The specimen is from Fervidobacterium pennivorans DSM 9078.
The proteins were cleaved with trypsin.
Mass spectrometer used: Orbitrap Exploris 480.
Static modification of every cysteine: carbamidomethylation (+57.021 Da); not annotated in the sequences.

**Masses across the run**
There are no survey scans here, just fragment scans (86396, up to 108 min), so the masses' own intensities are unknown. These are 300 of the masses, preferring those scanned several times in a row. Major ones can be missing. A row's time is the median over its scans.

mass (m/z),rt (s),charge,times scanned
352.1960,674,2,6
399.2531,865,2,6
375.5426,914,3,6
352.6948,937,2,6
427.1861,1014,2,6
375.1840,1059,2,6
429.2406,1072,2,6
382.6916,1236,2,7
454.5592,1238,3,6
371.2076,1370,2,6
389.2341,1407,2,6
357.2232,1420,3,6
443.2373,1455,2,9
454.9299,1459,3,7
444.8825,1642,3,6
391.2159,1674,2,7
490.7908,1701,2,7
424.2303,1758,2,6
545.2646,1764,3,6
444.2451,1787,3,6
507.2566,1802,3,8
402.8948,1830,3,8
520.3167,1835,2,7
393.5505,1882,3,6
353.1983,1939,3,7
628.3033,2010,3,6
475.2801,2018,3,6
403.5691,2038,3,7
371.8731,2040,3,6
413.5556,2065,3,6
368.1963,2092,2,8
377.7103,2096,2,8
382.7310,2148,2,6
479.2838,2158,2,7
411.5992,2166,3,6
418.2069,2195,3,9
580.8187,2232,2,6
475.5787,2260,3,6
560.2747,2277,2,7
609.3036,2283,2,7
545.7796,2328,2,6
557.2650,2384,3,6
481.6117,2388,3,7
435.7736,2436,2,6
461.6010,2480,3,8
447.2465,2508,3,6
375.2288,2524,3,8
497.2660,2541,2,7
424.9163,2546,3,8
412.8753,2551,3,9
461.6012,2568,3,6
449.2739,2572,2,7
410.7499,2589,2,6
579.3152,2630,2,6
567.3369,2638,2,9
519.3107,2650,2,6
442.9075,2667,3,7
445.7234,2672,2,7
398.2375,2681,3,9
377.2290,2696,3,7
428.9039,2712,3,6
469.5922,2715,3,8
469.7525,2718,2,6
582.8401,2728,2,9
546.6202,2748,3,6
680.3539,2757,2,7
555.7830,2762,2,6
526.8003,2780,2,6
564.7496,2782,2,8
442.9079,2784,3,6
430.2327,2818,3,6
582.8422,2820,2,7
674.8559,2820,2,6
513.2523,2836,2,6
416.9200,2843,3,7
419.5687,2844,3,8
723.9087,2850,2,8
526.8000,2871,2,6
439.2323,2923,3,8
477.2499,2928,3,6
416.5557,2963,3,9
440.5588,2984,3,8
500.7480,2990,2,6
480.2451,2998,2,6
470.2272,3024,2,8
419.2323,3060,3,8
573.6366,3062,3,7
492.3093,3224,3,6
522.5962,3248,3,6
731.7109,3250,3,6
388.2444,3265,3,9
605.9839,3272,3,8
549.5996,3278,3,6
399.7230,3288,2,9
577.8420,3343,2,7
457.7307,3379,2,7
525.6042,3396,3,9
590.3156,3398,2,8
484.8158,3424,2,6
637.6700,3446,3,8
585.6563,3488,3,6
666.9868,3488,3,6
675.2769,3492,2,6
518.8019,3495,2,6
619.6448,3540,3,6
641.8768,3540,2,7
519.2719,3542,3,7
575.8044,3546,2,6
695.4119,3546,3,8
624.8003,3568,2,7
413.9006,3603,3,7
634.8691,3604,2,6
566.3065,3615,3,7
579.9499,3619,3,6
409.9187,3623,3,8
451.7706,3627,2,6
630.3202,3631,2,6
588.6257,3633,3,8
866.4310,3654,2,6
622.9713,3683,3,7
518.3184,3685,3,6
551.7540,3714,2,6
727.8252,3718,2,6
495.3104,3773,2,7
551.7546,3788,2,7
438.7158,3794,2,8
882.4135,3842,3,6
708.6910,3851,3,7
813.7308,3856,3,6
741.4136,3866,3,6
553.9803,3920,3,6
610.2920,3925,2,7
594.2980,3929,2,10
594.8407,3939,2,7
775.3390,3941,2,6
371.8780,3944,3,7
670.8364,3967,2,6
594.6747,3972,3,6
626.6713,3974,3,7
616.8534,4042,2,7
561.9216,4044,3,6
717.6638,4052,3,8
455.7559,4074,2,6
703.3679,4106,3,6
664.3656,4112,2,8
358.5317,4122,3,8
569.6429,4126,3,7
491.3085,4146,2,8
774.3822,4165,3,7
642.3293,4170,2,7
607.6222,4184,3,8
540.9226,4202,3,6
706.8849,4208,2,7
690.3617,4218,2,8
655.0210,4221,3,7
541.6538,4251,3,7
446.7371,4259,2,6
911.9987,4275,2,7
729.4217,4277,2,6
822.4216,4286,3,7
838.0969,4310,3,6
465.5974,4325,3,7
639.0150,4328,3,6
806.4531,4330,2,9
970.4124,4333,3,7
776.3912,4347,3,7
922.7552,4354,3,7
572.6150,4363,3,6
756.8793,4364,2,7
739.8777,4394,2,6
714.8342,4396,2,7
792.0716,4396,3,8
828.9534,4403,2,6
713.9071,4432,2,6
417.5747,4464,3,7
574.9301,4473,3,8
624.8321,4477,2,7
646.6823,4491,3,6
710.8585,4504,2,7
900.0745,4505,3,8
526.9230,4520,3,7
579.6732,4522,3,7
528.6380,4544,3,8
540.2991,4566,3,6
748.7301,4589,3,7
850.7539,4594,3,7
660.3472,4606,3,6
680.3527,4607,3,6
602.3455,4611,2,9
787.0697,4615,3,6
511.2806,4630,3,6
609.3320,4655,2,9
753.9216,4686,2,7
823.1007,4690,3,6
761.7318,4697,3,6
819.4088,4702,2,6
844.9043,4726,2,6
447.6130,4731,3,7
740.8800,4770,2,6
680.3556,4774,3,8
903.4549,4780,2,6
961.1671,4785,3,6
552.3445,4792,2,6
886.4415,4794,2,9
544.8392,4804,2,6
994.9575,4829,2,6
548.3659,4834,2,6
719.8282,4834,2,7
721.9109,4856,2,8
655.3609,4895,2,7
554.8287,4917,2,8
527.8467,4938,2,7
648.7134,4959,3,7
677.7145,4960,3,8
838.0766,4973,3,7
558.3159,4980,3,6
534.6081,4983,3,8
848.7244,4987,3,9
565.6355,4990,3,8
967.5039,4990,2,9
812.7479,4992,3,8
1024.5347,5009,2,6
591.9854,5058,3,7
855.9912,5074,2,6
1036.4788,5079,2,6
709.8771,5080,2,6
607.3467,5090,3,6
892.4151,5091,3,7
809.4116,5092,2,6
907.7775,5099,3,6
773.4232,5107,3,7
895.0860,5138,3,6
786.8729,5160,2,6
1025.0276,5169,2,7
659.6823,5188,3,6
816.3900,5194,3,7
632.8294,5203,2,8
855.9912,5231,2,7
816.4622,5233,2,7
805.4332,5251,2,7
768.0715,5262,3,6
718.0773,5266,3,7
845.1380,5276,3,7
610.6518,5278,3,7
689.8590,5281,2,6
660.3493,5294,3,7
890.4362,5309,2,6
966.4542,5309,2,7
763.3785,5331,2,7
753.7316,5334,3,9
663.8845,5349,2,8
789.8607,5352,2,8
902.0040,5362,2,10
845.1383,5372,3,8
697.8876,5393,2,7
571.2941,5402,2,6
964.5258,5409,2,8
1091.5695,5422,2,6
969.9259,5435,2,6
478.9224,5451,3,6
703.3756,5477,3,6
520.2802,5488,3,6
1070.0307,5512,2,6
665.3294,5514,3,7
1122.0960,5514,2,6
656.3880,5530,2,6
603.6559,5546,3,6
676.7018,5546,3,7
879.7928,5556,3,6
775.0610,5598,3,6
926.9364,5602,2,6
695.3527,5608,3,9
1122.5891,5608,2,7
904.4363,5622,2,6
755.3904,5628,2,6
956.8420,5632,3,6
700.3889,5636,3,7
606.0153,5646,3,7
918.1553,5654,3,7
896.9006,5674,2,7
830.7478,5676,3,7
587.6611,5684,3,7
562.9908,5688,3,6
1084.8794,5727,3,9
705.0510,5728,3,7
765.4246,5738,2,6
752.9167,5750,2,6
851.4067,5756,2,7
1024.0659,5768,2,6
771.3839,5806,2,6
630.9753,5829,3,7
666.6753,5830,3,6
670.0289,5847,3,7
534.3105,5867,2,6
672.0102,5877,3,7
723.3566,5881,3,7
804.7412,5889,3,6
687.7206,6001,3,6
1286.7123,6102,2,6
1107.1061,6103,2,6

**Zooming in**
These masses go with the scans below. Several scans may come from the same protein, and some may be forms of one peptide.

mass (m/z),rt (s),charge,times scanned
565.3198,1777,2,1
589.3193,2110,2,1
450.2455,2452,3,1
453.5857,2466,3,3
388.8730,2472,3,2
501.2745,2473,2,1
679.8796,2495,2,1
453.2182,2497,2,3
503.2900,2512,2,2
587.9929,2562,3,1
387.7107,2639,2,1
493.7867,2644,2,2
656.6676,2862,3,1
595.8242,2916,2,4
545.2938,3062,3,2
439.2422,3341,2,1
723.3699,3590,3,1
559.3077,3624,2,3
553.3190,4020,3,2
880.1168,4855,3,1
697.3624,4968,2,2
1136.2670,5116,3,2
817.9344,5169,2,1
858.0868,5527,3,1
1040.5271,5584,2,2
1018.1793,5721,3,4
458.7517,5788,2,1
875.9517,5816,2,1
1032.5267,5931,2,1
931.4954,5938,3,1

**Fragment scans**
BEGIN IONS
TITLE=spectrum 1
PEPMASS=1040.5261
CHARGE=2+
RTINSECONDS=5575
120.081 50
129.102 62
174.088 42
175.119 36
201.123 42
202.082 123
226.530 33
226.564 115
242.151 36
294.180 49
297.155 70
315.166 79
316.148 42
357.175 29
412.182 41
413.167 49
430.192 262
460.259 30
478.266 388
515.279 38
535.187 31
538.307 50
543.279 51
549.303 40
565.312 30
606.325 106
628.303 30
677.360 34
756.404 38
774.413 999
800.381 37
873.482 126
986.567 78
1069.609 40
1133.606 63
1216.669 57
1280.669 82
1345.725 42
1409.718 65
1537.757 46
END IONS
Best candidate: NSLDIQEFM[Oxidation]LVPAGAPSFK
How sure: 99%
Not ruled out: none in contention
Explained peaks:
imm F: 120.081
y1-H2O: 129.102
a2: 174.088
int. SL: 201.123
b2: 202.082
int. IQ: 242.151
y2: 294.180
b3-H2O: 297.155
b3: 315.166
int. SLD: 316.148
int. DIQ: 357.175
b4-H2O: 412.182
b4-NH3: 413.167
b4: 430.192
y4-H2O: 460.259
y4: 478.266
a5: 515.279
b5: 543.279
y5: 549.303
y6: 606.325
y7: 677.360
y8-H2O: 756.404
y8: 774.413
b7: 800.381
y9: 873.482
y10: 986.567
y11-CH4SO: 1069.609
y11: 1133.606
y12-CH4SO: 1216.669
y12: 1280.669
y13: 1409.718
y14: 1537.757

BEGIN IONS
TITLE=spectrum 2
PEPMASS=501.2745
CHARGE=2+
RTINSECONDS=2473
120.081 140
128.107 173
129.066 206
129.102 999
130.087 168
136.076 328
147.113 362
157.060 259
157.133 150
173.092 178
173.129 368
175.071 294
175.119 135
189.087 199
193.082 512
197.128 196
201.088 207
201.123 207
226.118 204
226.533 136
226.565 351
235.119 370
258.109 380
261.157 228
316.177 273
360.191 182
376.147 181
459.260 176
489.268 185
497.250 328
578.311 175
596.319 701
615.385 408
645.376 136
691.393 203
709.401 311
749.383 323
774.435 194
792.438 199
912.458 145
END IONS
Best candidate: GAEVFHTLK
How sure: 65%
Not ruled out: none in contention
Explained peaks:
imm F: 120.081
b2: 129.066
y1-H2O: 129.102
y1-NH3: 130.087
y1: 147.113
b3: 258.109
y5: 645.376

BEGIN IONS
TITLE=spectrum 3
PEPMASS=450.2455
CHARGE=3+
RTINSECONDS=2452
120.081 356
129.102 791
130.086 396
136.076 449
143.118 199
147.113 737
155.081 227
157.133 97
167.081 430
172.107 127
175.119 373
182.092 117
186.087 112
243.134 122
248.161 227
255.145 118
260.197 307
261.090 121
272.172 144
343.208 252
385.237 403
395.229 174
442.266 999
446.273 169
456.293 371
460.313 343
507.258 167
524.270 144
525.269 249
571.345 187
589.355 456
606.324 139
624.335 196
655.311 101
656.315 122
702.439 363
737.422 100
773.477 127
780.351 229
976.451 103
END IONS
Best candidate: AVEHVN[Deamidated]EIIAPR
How sure: 75%
Not ruled out: none in contention
Explained peaks:
a2: 143.118
y3^2+: 172.107
y1: 175.119
y2-NH3: 255.145
y2: 272.172
y3: 343.208
y4: 456.293
b7: 780.351

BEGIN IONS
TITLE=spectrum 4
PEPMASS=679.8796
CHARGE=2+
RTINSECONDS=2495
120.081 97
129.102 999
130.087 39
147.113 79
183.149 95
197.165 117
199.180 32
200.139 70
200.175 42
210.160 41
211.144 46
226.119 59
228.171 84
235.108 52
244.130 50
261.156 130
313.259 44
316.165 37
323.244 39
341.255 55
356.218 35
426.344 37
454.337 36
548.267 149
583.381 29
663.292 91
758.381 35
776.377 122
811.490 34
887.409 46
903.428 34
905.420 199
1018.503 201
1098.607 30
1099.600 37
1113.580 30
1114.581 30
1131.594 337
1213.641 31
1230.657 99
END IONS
Best candidate: KVLLELDGTENK
How sure: 99%
Not ruled out: none in contention
Explained peaks:
y1-H2O: 129.102
y1-NH3: 130.087
y1: 147.113
a2: 200.175
b2-H2O: 210.160
b2-NH3: 211.144
b2: 228.171
y2-NH3: 244.130
y2: 261.156
a3: 313.259
b3-H2O: 323.244
b3: 341.255
int. LLE: 356.218
a4: 426.344
b4: 454.337
y5: 548.267
b5: 583.381
y6: 663.292
y7: 776.377
b7: 811.490
y8-H2O: 887.409
y8: 905.420
y9: 1018.503
b10: 1098.607
y10-H2O: 1113.580
y10-H2O isotope: 1114.581
y10: 1131.594
y11-NH3: 1213.641
y11: 1230.657

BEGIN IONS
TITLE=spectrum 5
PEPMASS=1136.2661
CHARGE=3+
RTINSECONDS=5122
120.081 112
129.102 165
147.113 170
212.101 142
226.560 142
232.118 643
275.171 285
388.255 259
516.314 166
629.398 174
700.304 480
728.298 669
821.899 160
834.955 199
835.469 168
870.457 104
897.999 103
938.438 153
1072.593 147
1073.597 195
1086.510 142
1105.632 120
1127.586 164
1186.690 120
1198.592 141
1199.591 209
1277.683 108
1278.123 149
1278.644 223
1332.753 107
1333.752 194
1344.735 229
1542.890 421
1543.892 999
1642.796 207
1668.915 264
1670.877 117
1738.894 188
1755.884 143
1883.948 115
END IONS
Best candidate: ILKDAGHVTAVGDEGGFAPNLSSNEEAIQLLIK
How sure: 60%
Not ruled out: none in contention
Explained peaks:
imm F: 120.081
y1-H2O: 129.102
y1: 147.113
y15^2+: 834.955
b11: 1105.632
b13: 1277.683
y25-NH3^2+: 1278.644
y12: 1344.735
y15: 1668.915

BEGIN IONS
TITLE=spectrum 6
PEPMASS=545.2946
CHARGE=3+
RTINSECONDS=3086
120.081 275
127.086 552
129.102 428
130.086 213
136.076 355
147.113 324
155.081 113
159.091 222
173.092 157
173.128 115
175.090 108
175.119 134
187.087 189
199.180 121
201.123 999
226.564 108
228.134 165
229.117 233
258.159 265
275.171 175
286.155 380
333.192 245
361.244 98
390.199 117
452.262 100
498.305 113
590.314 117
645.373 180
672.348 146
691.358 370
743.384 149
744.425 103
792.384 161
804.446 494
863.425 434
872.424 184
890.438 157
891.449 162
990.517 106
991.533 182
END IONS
Best candidate: EALRYGAEVFHTLK
How sure: 90%
Not ruled out: none in contention
Explained peaks:
imm F: 120.081
y1-H2O: 129.102
y1-NH3: 130.086
imm Y: 136.076
y1: 147.113
a2: 173.092
y3: 361.244
b4-H2O: 452.262
y4: 498.305
y5: 645.373
b6-H2O: 672.348
b7-H2O: 743.384
b8-H2O: 872.424
b8: 890.438
b8 isotope: 891.449
Likely also present: VWLTTVDQK (2+), giving y2 275.171, b2 286.155, y3 390.199, y5 590.314, y6 691.358, y7 804.446

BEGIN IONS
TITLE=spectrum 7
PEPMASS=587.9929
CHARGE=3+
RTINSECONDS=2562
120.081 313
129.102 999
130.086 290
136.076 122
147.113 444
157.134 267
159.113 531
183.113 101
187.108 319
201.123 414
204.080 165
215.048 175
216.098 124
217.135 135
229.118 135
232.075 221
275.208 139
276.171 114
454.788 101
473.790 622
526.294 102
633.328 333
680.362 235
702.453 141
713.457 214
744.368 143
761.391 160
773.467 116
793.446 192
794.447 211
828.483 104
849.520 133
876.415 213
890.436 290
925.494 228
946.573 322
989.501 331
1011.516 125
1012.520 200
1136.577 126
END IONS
Relative to scan 6, the neutral mass is about 128.09 Da heavier. Recurring here: that scan's b8 and y1. Moved by the same mass: scan 6's y5 to 773.467 (y6 here).
Best candidate: EALRYGAEVFHTLKK
How sure: 99%
Not ruled out: none in contention
Explained peaks:
imm F: 120.081
y1-H2O: 129.102
y1-NH3: 130.086
imm Y: 136.076
y1: 147.113
y2: 275.208
b5: 633.328
b7-NH3: 744.368
b7: 761.391
y6: 773.467
b8: 890.436
b9: 989.501
b10: 1136.577

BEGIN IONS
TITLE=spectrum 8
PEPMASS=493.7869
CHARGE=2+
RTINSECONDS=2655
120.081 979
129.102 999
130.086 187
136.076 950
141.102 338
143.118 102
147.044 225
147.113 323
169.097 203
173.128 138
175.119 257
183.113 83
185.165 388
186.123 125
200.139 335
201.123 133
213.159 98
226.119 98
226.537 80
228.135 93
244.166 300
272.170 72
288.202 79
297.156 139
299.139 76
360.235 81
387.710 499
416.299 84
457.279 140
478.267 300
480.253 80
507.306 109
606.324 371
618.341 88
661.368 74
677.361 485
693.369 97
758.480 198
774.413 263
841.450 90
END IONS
Relative to scan 1, this peptide measures about 1093.48 Da lighter. Recurring here: that scan's y4, y6, y7 and y8.
Best candidate: LVPAGAPSFK
How sure: 99%
Not ruled out: none in contention
Explained peaks:
imm F: 120.081
y1-H2O: 129.102
y1-NH3: 130.086
y1: 147.113
a2: 185.165
b2: 213.159
int. PAG: 226.119
int. PAGA: 297.156
y8^2+: 387.710
y4: 478.267
y6: 606.324
y7: 677.361
y8: 774.413

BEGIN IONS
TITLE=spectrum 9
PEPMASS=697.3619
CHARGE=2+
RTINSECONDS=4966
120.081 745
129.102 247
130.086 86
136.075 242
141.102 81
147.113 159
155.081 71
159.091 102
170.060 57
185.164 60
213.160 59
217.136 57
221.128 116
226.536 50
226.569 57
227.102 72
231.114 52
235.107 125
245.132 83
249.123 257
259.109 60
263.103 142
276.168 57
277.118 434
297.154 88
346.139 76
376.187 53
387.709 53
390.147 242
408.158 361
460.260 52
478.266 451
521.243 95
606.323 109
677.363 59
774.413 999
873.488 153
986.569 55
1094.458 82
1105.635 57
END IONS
Compared with scan 8, this peptide measures about 407.15 Da heavier. Shared peaks include scan 8's y1, y4, y6, y7, y8 and y8^2+.
Best candidate: EFMLVPAGAPSFK
How sure: 99%
Not ruled out: none in contention
Explained peaks:
imm F: 120.081
y1-H2O: 129.102
y1-NH3: 130.086
y1: 147.113
int. LV-CO: 185.164
int. LV: 213.160
int. ML-CO: 217.136
int. SF: 235.107
int. ML: 245.132
a2: 249.123
b2-H2O: 259.109
y2-H2O: 276.168
b2: 277.118
int. PAGA: 297.154
y8^2+: 387.709
b3-H2O: 390.147
b3: 408.158
y4-H2O: 460.260
y4: 478.266
b4: 521.243
y6: 606.323
y7: 677.363
y8: 774.413
y9: 873.488
y10: 986.569

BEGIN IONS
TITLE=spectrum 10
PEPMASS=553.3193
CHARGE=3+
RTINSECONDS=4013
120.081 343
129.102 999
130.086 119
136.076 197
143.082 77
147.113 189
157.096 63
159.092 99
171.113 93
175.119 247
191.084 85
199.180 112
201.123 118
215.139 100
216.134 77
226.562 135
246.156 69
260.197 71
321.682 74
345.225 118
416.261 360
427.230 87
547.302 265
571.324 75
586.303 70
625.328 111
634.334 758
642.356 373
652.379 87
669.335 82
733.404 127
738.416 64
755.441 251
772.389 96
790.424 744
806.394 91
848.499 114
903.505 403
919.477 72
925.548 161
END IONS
Best candidate: SKLGANAILGVSMAVAR
How sure: 98%
Not ruled out: none in contention
Explained peaks:
int. GV-CO: 129.102
int. GV: 157.096
int. LG: 171.113
y1: 175.119
b2: 216.134
y2: 246.156
b7^2+: 321.682
y3: 345.225
y4: 416.261
y5: 547.302
b6: 571.324
b7-NH3: 625.328
y6: 634.334
b7: 642.356
y7: 733.404
b8-NH3: 738.416
b8: 755.441
y8: 790.424
y9: 903.505
b10: 925.548

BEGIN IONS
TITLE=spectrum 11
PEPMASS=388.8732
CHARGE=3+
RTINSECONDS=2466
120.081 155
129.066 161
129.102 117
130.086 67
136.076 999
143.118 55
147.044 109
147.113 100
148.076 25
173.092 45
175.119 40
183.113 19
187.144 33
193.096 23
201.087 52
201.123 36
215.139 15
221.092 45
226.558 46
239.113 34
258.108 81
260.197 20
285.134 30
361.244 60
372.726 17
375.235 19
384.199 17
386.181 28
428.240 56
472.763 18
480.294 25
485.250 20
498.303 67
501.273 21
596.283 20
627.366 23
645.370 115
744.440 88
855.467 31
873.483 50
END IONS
Compared with scan 6, the neutral mass is about 469.26 Da lighter. Recurring here: scan 6's y1, y3, y4 and y5.
Best candidate: YGAEVFHTLK
How sure: 99%
Not ruled out: none in contention
Explained peaks:
imm F: 120.081
int. GA: 129.066
y1-H2O: 129.102
y1-NH3: 130.086
imm Y: 136.076
y1: 147.113
int. AE-CO: 173.092
int. TL-CO: 187.144
a2: 193.096
int. AE: 201.087
int. TL: 215.139
b2: 221.092
int. HT: 239.113
int. GAE: 258.108
y2: 260.197
int. FH: 285.134
y3: 361.244
y6^2+: 372.726
int. FHT: 386.181
y7-H2O^2+: 428.240
y8^2+: 472.763
y4-H2O: 480.294
int. VFHT: 485.250
y4: 498.303
y9^2+: 501.273
y5-H2O: 627.366
y5: 645.370
y6: 744.440
y7-H2O: 855.467
y7: 873.483

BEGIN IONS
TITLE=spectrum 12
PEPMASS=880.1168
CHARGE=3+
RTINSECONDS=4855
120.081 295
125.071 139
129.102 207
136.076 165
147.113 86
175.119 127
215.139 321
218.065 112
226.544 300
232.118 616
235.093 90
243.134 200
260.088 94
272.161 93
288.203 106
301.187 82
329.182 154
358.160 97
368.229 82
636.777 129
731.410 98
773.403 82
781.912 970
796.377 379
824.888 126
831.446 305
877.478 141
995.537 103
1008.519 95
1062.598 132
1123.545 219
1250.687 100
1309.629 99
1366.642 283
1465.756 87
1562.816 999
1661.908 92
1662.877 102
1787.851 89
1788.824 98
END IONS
Best candidate: LEDGSFGSAIVPSGASTGKFEALELR
How sure: 90%
Not ruled out: none in contention
Explained peaks:
imm F: 120.081
y1: 175.119
a2: 215.139
b2: 243.134
int. DGS: 260.088
int. SAI: 272.161
y2: 288.203
y5^2+: 301.187
int. GSAI: 329.182
b3: 358.160
y15-NH3^2+: 773.403
y15^2+: 781.912
y16^2+: 831.446
y7: 877.478
y20^2+: 995.537
y9: 1062.598
y14: 1465.756
y15: 1562.816

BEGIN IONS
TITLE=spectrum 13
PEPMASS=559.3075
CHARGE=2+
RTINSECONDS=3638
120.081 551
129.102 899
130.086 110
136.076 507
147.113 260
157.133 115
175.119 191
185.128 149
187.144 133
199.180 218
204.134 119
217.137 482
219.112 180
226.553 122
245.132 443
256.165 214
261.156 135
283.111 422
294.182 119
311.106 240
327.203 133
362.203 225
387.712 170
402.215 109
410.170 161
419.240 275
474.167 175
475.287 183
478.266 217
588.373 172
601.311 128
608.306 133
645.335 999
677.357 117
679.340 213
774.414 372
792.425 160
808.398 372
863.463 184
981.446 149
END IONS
Relative to scan 8, this peptide measures about 131.04 Da heavier. Shared peaks include that scan's y1, y4, y7, y8 and y8^2+.
Best candidate: MLVPAGAPSFK
How sure: 99%
Not ruled out: none in contention
Explained peaks:
imm F: 120.081
y1-H2O: 129.102
y1-NH3: 130.086
y1: 147.113
a2: 217.137
b2: 245.132
y2: 294.182
y8^2+: 387.712
y4: 478.266
y7: 677.357
y8: 774.414

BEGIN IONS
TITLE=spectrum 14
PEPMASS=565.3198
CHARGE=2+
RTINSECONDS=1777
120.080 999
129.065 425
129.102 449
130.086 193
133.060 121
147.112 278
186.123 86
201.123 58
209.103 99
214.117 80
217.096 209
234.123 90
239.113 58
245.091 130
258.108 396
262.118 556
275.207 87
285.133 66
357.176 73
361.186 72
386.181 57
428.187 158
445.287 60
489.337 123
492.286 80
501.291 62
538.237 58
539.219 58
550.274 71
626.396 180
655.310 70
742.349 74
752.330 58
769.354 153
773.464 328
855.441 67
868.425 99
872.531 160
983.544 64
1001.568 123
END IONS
Compared with scan 7, the neutral mass is about 632.33 Da lighter. Recurring here: that scan's y1, y2 and y6. Moved by the same mass: scan 7's b8 to 258.108 (b3 here), b9 to 357.176 (b4 here).
Best candidate: GAEVFHTLKK
How sure: 99%
Not ruled out: none in contention
Explained peaks:
imm F: 120.080
b2: 129.065
y1-H2O: 129.102
y1-NH3: 130.086
y1: 147.112
int. HT: 239.113
b3: 258.108
y2: 275.207
int. FH: 285.133
b4: 357.176
int. FHT: 386.181
y4: 489.337
y8-H2O^2+: 492.286
y8^2+: 501.291
y5: 626.396
b7: 742.349
y6: 773.464
b8: 855.441
y7: 872.531
y8: 1001.568

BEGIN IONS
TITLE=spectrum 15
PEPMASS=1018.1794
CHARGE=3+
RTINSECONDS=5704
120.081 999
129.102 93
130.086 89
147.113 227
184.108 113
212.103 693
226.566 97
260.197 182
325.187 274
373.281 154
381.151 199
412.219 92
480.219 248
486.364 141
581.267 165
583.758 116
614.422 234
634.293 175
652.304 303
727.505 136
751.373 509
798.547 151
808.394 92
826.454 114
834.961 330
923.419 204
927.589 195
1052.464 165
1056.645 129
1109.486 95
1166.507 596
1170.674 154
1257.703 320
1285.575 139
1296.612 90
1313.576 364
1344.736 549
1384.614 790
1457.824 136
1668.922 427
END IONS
Best candidate: DAGHVTAVGDEGGFAPNLSSNEEAIQLLIK
How sure: 99%
Not ruled out: none in contention
Explained peaks:
imm F: 120.081
y1-H2O: 129.102
y1-NH3: 130.086
y1: 147.113
int. PN-CO: 184.108
int. PN: 212.103
y2: 260.197
int. PNL: 325.187
y3: 373.281
b4: 381.151
int. PNLS: 412.219
b5: 480.219
y4: 486.364
b6: 581.267
b13^2+: 583.758
y5: 614.422
b7-H2O: 634.293
b7: 652.304
y6: 727.505
b8: 751.373
y7: 798.547
b9: 808.394
y15-NH3^2+: 826.454
y15^2+: 834.961
b10: 923.419
y8: 927.589
b11: 1052.464
b12: 1109.486
b13: 1166.507
y10: 1170.674
y11: 1257.703
a14: 1285.575
b14: 1313.576
y12: 1344.736
b15: 1384.614
y13: 1457.824
y15: 1668.922

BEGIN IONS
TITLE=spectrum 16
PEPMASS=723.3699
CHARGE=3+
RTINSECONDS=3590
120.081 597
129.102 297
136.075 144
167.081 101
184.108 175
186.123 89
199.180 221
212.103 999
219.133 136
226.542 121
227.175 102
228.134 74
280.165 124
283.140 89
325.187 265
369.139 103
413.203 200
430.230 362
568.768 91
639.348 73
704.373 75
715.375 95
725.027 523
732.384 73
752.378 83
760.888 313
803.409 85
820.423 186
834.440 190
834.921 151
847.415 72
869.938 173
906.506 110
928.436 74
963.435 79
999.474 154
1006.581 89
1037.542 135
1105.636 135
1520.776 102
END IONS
Best candidate: ILKDAGHVTAVGDEGGFAPNLS
How sure: 90%
Not ruled out: none in contention
Explained peaks:
imm F: 120.081
a2: 199.180
y2: 219.133
b2: 227.175
int. AVG: 228.134
int. APN: 283.140
int. PNL: 325.187
y4-NH3: 413.203
y4: 430.230
b13^2+: 639.348
b15^2+: 732.384
b16-NH3^2+: 752.378
b16^2+: 760.888
b18^2+: 869.938
b10: 1006.581
b11: 1105.636
b16: 1520.776

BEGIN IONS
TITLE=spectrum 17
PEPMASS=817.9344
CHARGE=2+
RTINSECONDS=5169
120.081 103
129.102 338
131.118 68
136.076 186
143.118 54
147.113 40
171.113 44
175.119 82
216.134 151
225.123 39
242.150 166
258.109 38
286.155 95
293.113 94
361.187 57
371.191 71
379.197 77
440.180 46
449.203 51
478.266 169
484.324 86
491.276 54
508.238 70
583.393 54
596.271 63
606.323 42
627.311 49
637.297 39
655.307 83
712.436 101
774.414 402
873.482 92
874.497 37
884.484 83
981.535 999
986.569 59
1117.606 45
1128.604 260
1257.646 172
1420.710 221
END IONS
Compared with scan 9, the neutral mass is about 241.14 Da heavier. Recurring here: that scan's y1, y4, y6, y8, y9 and y10.
Best candidate: IQEFMLVPAGAPSFK
How sure: 99%
Not ruled out: none in contention
Explained peaks:
imm F: 120.081
y1-H2O: 129.102
y1: 147.113
b2-NH3: 225.123
b2: 242.150
b3: 371.191
y8-NH3^2+: 379.197
y4: 478.266
y6: 606.323
y8: 774.414
y9: 873.482
y10: 986.569
y11: 1117.606

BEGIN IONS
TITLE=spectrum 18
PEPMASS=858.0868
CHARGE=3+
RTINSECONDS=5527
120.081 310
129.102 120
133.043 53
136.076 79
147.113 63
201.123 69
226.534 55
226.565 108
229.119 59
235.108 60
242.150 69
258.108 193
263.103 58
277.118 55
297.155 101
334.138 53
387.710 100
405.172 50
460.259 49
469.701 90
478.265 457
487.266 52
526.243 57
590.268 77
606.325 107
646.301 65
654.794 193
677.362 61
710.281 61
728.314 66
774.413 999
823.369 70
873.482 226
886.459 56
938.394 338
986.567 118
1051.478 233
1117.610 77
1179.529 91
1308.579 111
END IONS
Compared with scan 17, the neutral mass is about 937.38 Da heavier. Shared peaks include scan 17's y1, y4, y6, y8, y9, y10 and y11. Shifted by that mass: scan 17's b2 to 1179.529 (b12 here), b3 to 1308.579 (b13 here).
Best candidate: GGAHADNSLDIQEFMLVPAGAPSFK
How sure: 99%
Not ruled out: none in contention
Explained peaks:
imm F: 120.081
y1-H2O: 129.102
y1: 147.113
int. SL: 201.123
int. LD: 229.119
int. SF: 235.108
int. IQ: 242.150
int. QE: 258.108
int. EF: 277.118
int. PAGA: 297.155
y8^2+: 387.710
y4-H2O: 460.259
b10^2+: 469.701
y4: 478.265
b11^2+: 526.243
b12^2+: 590.268
y6: 606.325
b13^2+: 654.794
y7: 677.362
b8: 710.281
y8: 774.413
b9: 823.369
y9: 873.482
b10: 938.394
y10: 986.567
b11: 1051.478
y11: 1117.610
b12: 1179.529
b13: 1308.579

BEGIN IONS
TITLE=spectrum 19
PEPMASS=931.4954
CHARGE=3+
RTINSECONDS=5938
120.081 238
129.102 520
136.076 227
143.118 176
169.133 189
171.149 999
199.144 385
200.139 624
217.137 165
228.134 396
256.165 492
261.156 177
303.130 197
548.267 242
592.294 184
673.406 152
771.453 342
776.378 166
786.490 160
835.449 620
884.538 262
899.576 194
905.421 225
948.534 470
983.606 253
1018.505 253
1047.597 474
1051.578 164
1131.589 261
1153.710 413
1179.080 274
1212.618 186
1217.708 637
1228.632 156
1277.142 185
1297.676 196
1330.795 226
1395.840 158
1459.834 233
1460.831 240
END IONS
Against scan 4, the neutral mass is about 1433.72 Da heavier. Recurring here: that scan's y2, y5, y7, y8, y9 and y10.
Best candidate: VVGLNAFDQVYLDKVLLELDGTENK
How sure: 90%
Not ruled out: none in contention
Explained peaks:
imm F: 120.081
y1-H2O: 129.102
imm Y: 136.076
a2: 171.149
b2: 199.144
b3: 256.165
y2: 261.156
y5: 548.267
y7: 776.378
y8: 905.421
y9: 1018.505
y10: 1131.589
y21^2+: 1212.618
y23^2+: 1297.676

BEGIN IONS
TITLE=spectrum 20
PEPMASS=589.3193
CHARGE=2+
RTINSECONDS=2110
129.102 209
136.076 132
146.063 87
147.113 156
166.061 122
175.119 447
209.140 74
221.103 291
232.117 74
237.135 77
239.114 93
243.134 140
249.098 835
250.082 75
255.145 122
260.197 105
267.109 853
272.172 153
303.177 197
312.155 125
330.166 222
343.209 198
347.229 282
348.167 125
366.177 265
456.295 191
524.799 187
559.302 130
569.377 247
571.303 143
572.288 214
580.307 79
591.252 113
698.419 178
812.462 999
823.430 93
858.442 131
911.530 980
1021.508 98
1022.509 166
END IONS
Best candidate: EHVNEIIAPR
How sure: 99%
Not ruled out: none in contention
Explained peaks:
y1: 175.119
int. HV-CO: 209.140
int. HV: 237.135
a2: 239.114
int. EI: 243.134
b2-H2O: 249.098
y2-NH3: 255.145
b2: 267.109
y2: 272.172
y3: 343.209
b3-H2O: 348.167
b3: 366.177
y4: 456.295
y9^2+: 524.799
y5: 569.377
b5-H2O: 591.252
y6: 698.419
y7: 812.462
y8: 911.530

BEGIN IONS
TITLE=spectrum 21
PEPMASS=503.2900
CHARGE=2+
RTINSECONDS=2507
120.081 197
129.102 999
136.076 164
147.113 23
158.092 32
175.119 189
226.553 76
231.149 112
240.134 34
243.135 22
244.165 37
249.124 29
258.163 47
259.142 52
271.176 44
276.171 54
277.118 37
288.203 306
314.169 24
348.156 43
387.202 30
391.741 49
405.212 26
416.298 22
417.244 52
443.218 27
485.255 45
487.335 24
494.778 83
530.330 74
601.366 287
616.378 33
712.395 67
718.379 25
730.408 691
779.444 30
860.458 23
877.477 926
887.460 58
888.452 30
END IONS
Relative to scan 12, this peptide measures about 1632.76 Da lighter. Recurring here: scan 12's y1, y2 and y7.
Best candidate: KFEALELR
How sure: 99%
Not ruled out: none in contention
Explained peaks:
imm F: 120.081
y1-NH3: 158.092
y1: 175.119
int. LE: 243.135
int. FE-CO: 249.124
b2-H2O: 258.163
b2-NH3: 259.142
y2-NH3: 271.176
b2: 276.171
int. FE: 277.118
y2: 288.203
int. EAL: 314.169
int. FEA: 348.156
b3-H2O: 387.202
b3: 405.212
y3: 417.244
prec-NH3^2+: 494.778
y4: 530.330
y5: 601.366
y6-H2O: 712.395
b6: 718.379
y6: 730.408
y7-NH3: 860.458
y7: 877.477

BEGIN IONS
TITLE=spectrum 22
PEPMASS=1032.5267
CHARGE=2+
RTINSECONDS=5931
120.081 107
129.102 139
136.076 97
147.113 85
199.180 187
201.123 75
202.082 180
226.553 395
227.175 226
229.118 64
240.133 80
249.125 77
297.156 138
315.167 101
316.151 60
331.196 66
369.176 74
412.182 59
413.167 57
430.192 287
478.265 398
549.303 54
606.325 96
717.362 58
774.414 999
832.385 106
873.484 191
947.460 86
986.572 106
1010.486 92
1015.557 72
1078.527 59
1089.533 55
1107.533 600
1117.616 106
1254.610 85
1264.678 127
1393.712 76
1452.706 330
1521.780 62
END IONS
Compared with scan 1, this peptide measures about 16.00 Da lighter. Shared peaks include scan 1's b3, b4, y4, y5, y6, y8, y9 and y10. Moved by the same mass: scan 1's y11 to 1117.616, y12 to 1264.678, y13 to 1393.712, y14 to 1521.780.
Best candidate: NSLDIQEFMLVPAGAPSFK
How sure: 99%
Not ruled out: none in contention
Explained peaks:
imm F: 120.081
y1-H2O: 129.102
y1: 147.113
int. SL: 201.123
b2: 202.082
int. LD: 229.118
b3-H2O: 297.156
b3: 315.167
int. SLD: 316.151
b4-H2O: 412.182
b4-NH3: 413.167
b4: 430.192
y4: 478.265
y5: 549.303
y6: 606.325
y8: 774.414
y9: 873.484
y10: 986.572
y11: 1117.616
y12: 1264.678
y13: 1393.712
y14: 1521.780

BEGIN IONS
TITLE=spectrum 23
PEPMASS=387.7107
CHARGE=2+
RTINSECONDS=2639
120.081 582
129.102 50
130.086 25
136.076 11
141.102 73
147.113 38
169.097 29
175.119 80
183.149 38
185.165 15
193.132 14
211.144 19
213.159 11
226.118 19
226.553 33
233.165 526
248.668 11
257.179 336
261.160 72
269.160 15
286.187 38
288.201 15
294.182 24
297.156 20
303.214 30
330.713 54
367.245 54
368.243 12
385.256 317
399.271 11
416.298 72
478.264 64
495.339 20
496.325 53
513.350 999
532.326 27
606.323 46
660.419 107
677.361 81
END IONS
Against scan 8, this peptide measures about 212.15 Da lighter. Shared peaks include that scan's y1, y4, y6 and y7.
Best candidate: PAGAPSFK
How sure: 85%
Not ruled out: none in contention
Explained peaks:
imm F: 120.081
y1-H2O: 129.102
y1-NH3: 130.086
a2: 141.102
y1: 147.113
b2: 169.097
b3: 226.118
a4: 269.160
y2: 294.182
b4: 297.156
y4: 478.264
y6: 606.323
y7: 677.361

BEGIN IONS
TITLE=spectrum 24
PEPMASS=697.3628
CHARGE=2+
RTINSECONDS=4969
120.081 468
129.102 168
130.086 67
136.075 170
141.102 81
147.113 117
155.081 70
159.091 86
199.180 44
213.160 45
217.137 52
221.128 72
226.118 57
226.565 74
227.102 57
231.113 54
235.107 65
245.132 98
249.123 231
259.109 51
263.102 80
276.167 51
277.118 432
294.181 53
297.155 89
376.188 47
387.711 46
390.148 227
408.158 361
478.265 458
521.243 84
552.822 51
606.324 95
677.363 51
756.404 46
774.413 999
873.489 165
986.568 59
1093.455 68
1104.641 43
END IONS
The same precursor as scan 9 and at about the same time. The peaks in common include that scan's y1, y4, y6, y7, y8, y8^2+, y9 and y10.
Best candidate: EFMLVPAGAPSFK
How sure: 99%
Not ruled out: none in contention
Explained peaks:
imm F: 120.081
y1-H2O: 129.102
y1-NH3: 130.086
y1: 147.113
int. LV: 213.160
int. ML-CO: 217.137
int. PAG: 226.118
int. SF: 235.107
int. ML: 245.132
a2: 249.123
b2-H2O: 259.109
b2: 277.118
y2: 294.181
int. PAGA: 297.155
y8^2+: 387.711
b3-H2O: 390.148
b3: 408.158
y4: 478.265
b4: 521.243
y6: 606.324
y7: 677.363
y8-H2O: 756.404
y8: 774.413
y9: 873.489
y10: 986.568

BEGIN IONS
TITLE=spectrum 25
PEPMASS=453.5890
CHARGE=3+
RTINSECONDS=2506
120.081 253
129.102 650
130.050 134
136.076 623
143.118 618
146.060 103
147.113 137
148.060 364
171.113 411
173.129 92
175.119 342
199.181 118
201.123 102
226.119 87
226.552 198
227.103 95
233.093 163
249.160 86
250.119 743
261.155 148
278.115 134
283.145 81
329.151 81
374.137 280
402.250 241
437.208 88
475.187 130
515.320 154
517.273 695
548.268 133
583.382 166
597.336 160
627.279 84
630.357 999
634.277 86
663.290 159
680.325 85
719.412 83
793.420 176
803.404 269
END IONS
Same neutral mass and time as scan 4, whose b5, y2, y5 and y6 recur. So this is probably the same peptide, although on its own this scan gives no match.
Best candidate: not identified

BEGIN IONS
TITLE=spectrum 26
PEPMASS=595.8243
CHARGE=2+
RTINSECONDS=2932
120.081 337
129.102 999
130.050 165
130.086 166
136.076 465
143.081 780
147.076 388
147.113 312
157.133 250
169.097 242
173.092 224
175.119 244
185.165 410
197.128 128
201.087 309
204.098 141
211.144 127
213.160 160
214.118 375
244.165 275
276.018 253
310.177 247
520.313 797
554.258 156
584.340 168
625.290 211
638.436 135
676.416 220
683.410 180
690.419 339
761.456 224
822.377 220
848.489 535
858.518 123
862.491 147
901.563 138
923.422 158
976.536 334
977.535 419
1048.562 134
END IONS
Best candidate: AAAESAGLPLYK
How sure: 99%
Not ruled out: none in contention
Explained peaks:
y1-H2O: 129.102
y1-NH3: 130.086
imm Y: 136.076
b2: 143.081
y1: 147.113
int. AE-CO: 173.092
int. AE: 201.087
int. LP: 211.144
b3: 214.118
y2: 310.177
y4: 520.313
y6: 690.419
y7: 761.456
y8: 848.489
y9: 977.535
y10: 1048.562
Likely also present: GKVDAIVLTGGM[Oxidation]AYSER (3+), giving y1 175.119, y4 554.258, b6 584.340, y5 625.290, b7 683.410

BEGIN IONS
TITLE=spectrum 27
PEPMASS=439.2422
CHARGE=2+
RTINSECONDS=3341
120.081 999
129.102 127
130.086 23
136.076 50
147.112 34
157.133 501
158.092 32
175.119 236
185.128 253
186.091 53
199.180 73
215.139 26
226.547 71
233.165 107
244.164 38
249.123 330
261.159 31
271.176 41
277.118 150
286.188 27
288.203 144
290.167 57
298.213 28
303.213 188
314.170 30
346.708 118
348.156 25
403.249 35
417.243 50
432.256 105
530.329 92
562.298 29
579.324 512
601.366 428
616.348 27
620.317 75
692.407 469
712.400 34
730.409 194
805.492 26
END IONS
Relative to scan 21, this peptide measures about 128.10 Da lighter. Shared peaks include scan 21's y1, y2, y3, y4, y5 and y6. Moved by the same mass: that scan's b3 to 277.118 (b2 here).
Best candidate: FEALELR
How sure: 99%
Not ruled out: none in contention
Explained peaks:
imm F: 120.081
int. AL-CO: 157.133
y1-NH3: 158.092
y1: 175.119
int. AL: 185.128
a2: 249.123
y2-NH3: 271.176
b2: 277.118
y2: 288.203
int. EAL: 314.170
b3: 348.156
y3: 417.243
y4: 530.329
y5: 601.366
y6-H2O: 712.400
y6: 730.409

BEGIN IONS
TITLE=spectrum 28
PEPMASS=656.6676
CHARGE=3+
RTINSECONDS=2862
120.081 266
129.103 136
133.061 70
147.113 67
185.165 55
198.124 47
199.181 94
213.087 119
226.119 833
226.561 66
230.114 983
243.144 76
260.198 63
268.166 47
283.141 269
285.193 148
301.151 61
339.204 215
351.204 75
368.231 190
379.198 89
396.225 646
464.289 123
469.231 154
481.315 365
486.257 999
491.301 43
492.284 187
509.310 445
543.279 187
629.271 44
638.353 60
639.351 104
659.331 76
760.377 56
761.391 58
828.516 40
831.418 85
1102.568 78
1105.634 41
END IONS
Best candidate: ILKDAGHVTAVGDEGGFAPN
How sure: 85%
Not ruled out: none in contention
Explained peaks:
imm F: 120.081
y1: 133.061
a2: 199.181
y2-NH3: 213.087
y2: 230.114
y3-H2O: 283.141
y3: 301.151
b13^2+: 639.351
b11: 1105.634

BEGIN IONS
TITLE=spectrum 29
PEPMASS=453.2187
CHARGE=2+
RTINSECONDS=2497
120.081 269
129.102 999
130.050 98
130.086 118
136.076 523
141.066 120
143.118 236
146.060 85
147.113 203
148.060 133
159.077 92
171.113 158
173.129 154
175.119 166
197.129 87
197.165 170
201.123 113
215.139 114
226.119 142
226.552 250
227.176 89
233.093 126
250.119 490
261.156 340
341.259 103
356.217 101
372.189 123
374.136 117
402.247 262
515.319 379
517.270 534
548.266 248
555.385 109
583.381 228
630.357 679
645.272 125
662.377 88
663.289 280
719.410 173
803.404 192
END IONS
Against scan 4, the neutral mass is about 453.32 Da lighter. The peaks in common include scan 4's y1, y2, y5 and y6. Shifted by that mass: that scan's b10 to 645.272 (b6 here).
Best candidate: ELDGTENK
How sure: 90%
Not ruled out: none in contention
Explained peaks:
y1-H2O: 129.102
y1-NH3: 130.086
y1: 147.113
a2: 215.139
y2: 261.156
y3-H2O: 372.189
y5: 548.266
b6: 645.272
y6: 663.289

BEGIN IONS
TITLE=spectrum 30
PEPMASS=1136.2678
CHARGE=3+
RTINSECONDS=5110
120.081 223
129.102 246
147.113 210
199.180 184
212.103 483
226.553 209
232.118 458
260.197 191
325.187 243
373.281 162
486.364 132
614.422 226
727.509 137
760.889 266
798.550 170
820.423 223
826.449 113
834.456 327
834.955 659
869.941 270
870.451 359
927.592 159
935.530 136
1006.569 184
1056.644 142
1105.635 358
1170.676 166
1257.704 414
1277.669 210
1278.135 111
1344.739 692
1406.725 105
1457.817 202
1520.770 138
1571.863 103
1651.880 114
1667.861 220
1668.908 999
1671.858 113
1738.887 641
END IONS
Against scan 15, this peptide measures about 354.27 Da heavier. The peaks in common include that scan's y7, y8, y10, y11, y12, y13, y15 and y15^2+. Shifted by that mass: scan 15's b6 to 935.530 (b9 here), b7 to 1006.569 (b10 here), b8 to 1105.635 (b11 here), b11 to 1406.725 (b14 here), b13 to 1520.770 (b16 here).
Best candidate: ILKDAGHVTAVGDEGGFAPNLSSNEEAIQLLIK
How sure: 99%
Not ruled out: none in contention
Explained peaks:
imm F: 120.081
y1-H2O: 129.102
y1: 147.113
a2: 199.180
int. PN: 212.103
y2: 260.197
int. PNL: 325.187
y3: 373.281
y4: 486.364
y5: 614.422
y6: 727.509
b16^2+: 760.889
y7: 798.550
y15-NH3^2+: 826.449
y15^2+: 834.955
b18^2+: 869.941
b18^2+ isotope: 870.451
y8: 927.592
b9: 935.530
b10: 1006.569
b11: 1105.635
y10: 1170.676
y11: 1257.704
y12: 1344.739
b14: 1406.725
y13: 1457.817
b16: 1520.770
y14: 1571.863
y15-NH3: 1651.880
y15: 1668.908
b18: 1738.887

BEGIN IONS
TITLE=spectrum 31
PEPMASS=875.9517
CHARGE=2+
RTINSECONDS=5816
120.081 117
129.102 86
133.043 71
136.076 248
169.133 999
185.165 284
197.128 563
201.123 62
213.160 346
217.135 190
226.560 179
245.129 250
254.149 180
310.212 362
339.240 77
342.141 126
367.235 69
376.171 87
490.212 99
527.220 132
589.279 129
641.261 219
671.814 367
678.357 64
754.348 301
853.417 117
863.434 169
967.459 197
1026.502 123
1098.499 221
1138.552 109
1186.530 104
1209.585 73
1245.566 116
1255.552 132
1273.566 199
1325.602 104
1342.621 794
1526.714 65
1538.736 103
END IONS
Best candidate: VLPVPFMNVINGGAHAD
How sure: 99%
Not ruled out: none in contention
Explained peaks:
imm F: 120.081
int. PV-CO: 169.133
a2: 185.165
int. PV: 197.128
b2: 213.160
int. PF-CO: 217.135
int. PF: 245.129
b3: 310.212
y3: 342.141
int. PFM: 376.171
int. PFMN: 490.212
y6: 527.220
int. PFMNV: 589.279
y7: 641.261
y13^2+: 671.814
y8: 754.348
y9: 853.417
y10: 967.459
y11: 1098.499
y12: 1245.566
y13-NH3: 1325.602
y13: 1342.621
y15: 1538.736

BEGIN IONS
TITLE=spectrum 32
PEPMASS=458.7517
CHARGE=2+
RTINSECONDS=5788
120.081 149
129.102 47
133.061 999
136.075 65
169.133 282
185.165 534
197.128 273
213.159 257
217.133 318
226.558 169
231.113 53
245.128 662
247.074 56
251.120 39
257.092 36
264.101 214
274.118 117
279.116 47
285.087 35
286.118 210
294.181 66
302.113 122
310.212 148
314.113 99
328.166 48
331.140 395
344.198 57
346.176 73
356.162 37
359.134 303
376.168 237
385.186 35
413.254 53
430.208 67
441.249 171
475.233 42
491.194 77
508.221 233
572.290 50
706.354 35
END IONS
Against scan 31, the neutral mass is about 834.40 Da lighter. The peaks in common include scan 31's b2 and b3. Moved by the same mass: scan 31's y10 to 133.061 (y1 here), y11 to 264.101 (y2 here), y13 to 508.221 (y4 here).
Best candidate: VLPVPFMN
How sure: 98%
Not ruled out: none in contention
Explained peaks:
imm F: 120.081
y1: 133.061
a2: 185.165
b2: 213.159
y2-NH3: 247.074
y2: 264.101
int. PVP: 294.181
b3: 310.212
int. VPF: 344.198
int. PFM: 376.168
int. PVPF: 441.249
y4-NH3: 491.194
y4: 508.221
int. PVPFM: 572.290

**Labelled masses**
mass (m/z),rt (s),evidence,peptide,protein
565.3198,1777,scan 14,GAEVFHTLKK,eno
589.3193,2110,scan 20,EHVNEIIAPR,eno
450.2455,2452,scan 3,AVEHVN[Deamidated]EIIAPR (uncertain),"eno, if the peptide is right"
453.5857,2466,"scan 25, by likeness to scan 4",KVLLELDGTENK,eno
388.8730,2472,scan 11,YGAEVFHTLK,eno
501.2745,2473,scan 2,GAEVFHTLK (uncertain),"eno, if the peptide is right"
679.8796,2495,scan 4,KVLLELDGTENK,eno
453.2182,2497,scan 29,ELDGTENK,eno
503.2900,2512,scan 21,KFEALELR,eno
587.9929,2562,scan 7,EALRYGAEVFHTLKK,eno
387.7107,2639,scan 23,PAGAPSFK,eno
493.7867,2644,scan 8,LVPAGAPSFK,eno
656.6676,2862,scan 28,ILKDAGHVTAVGDEGGFAPN,eno
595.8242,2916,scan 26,AAAESAGLPLYK,eno
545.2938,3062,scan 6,EALRYGAEVFHTLK,eno
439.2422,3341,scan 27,FEALELR,eno
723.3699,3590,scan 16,ILKDAGHVTAVGDEGGFAPNLS,eno
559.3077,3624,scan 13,MLVPAGAPSFK,eno
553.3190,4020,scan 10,SKLGANAILGVSMAVAR,eno
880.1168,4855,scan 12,LEDGSFGSAIVPSGASTGKFEALELR,eno
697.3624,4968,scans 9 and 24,EFMLVPAGAPSFK,eno
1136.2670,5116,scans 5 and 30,ILKDAGHVTAVGDEGGFAPNLSSNEEAIQLLIK,eno
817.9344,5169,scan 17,IQEFMLVPAGAPSFK,eno
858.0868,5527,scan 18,GGAHADNSLDIQEFMLVPAGAPSFK,eno
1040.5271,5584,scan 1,NSLDIQEFM[Oxidation]LVPAGAPSFK,eno
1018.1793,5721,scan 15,DAGHVTAVGDEGGFAPNLSSNEEAIQLLIK,eno
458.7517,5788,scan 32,VLPVPFMN,eno
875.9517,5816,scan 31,VLPVPFMNVINGGAHAD,eno
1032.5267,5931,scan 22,NSLDIQEFMLVPAGAPSFK,eno
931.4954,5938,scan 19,VVGLNAFDQVYLDKVLLELDGTENK,eno

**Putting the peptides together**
- Scans 1, 4, 6, 7, 8, 9, 10, 11, 12, 13, 14, 15, 16, 17, 18, 19, 20, 21, 22, 23, 24, 26, 27, 28, 29, 30, 31 and 32: 26 peptides of Enolase (eno, H9UEN1). These scans cover residues 28-53, 70-133 and 142-225 of its 431 residues. Scans 2, 3 and 5 may belong here too.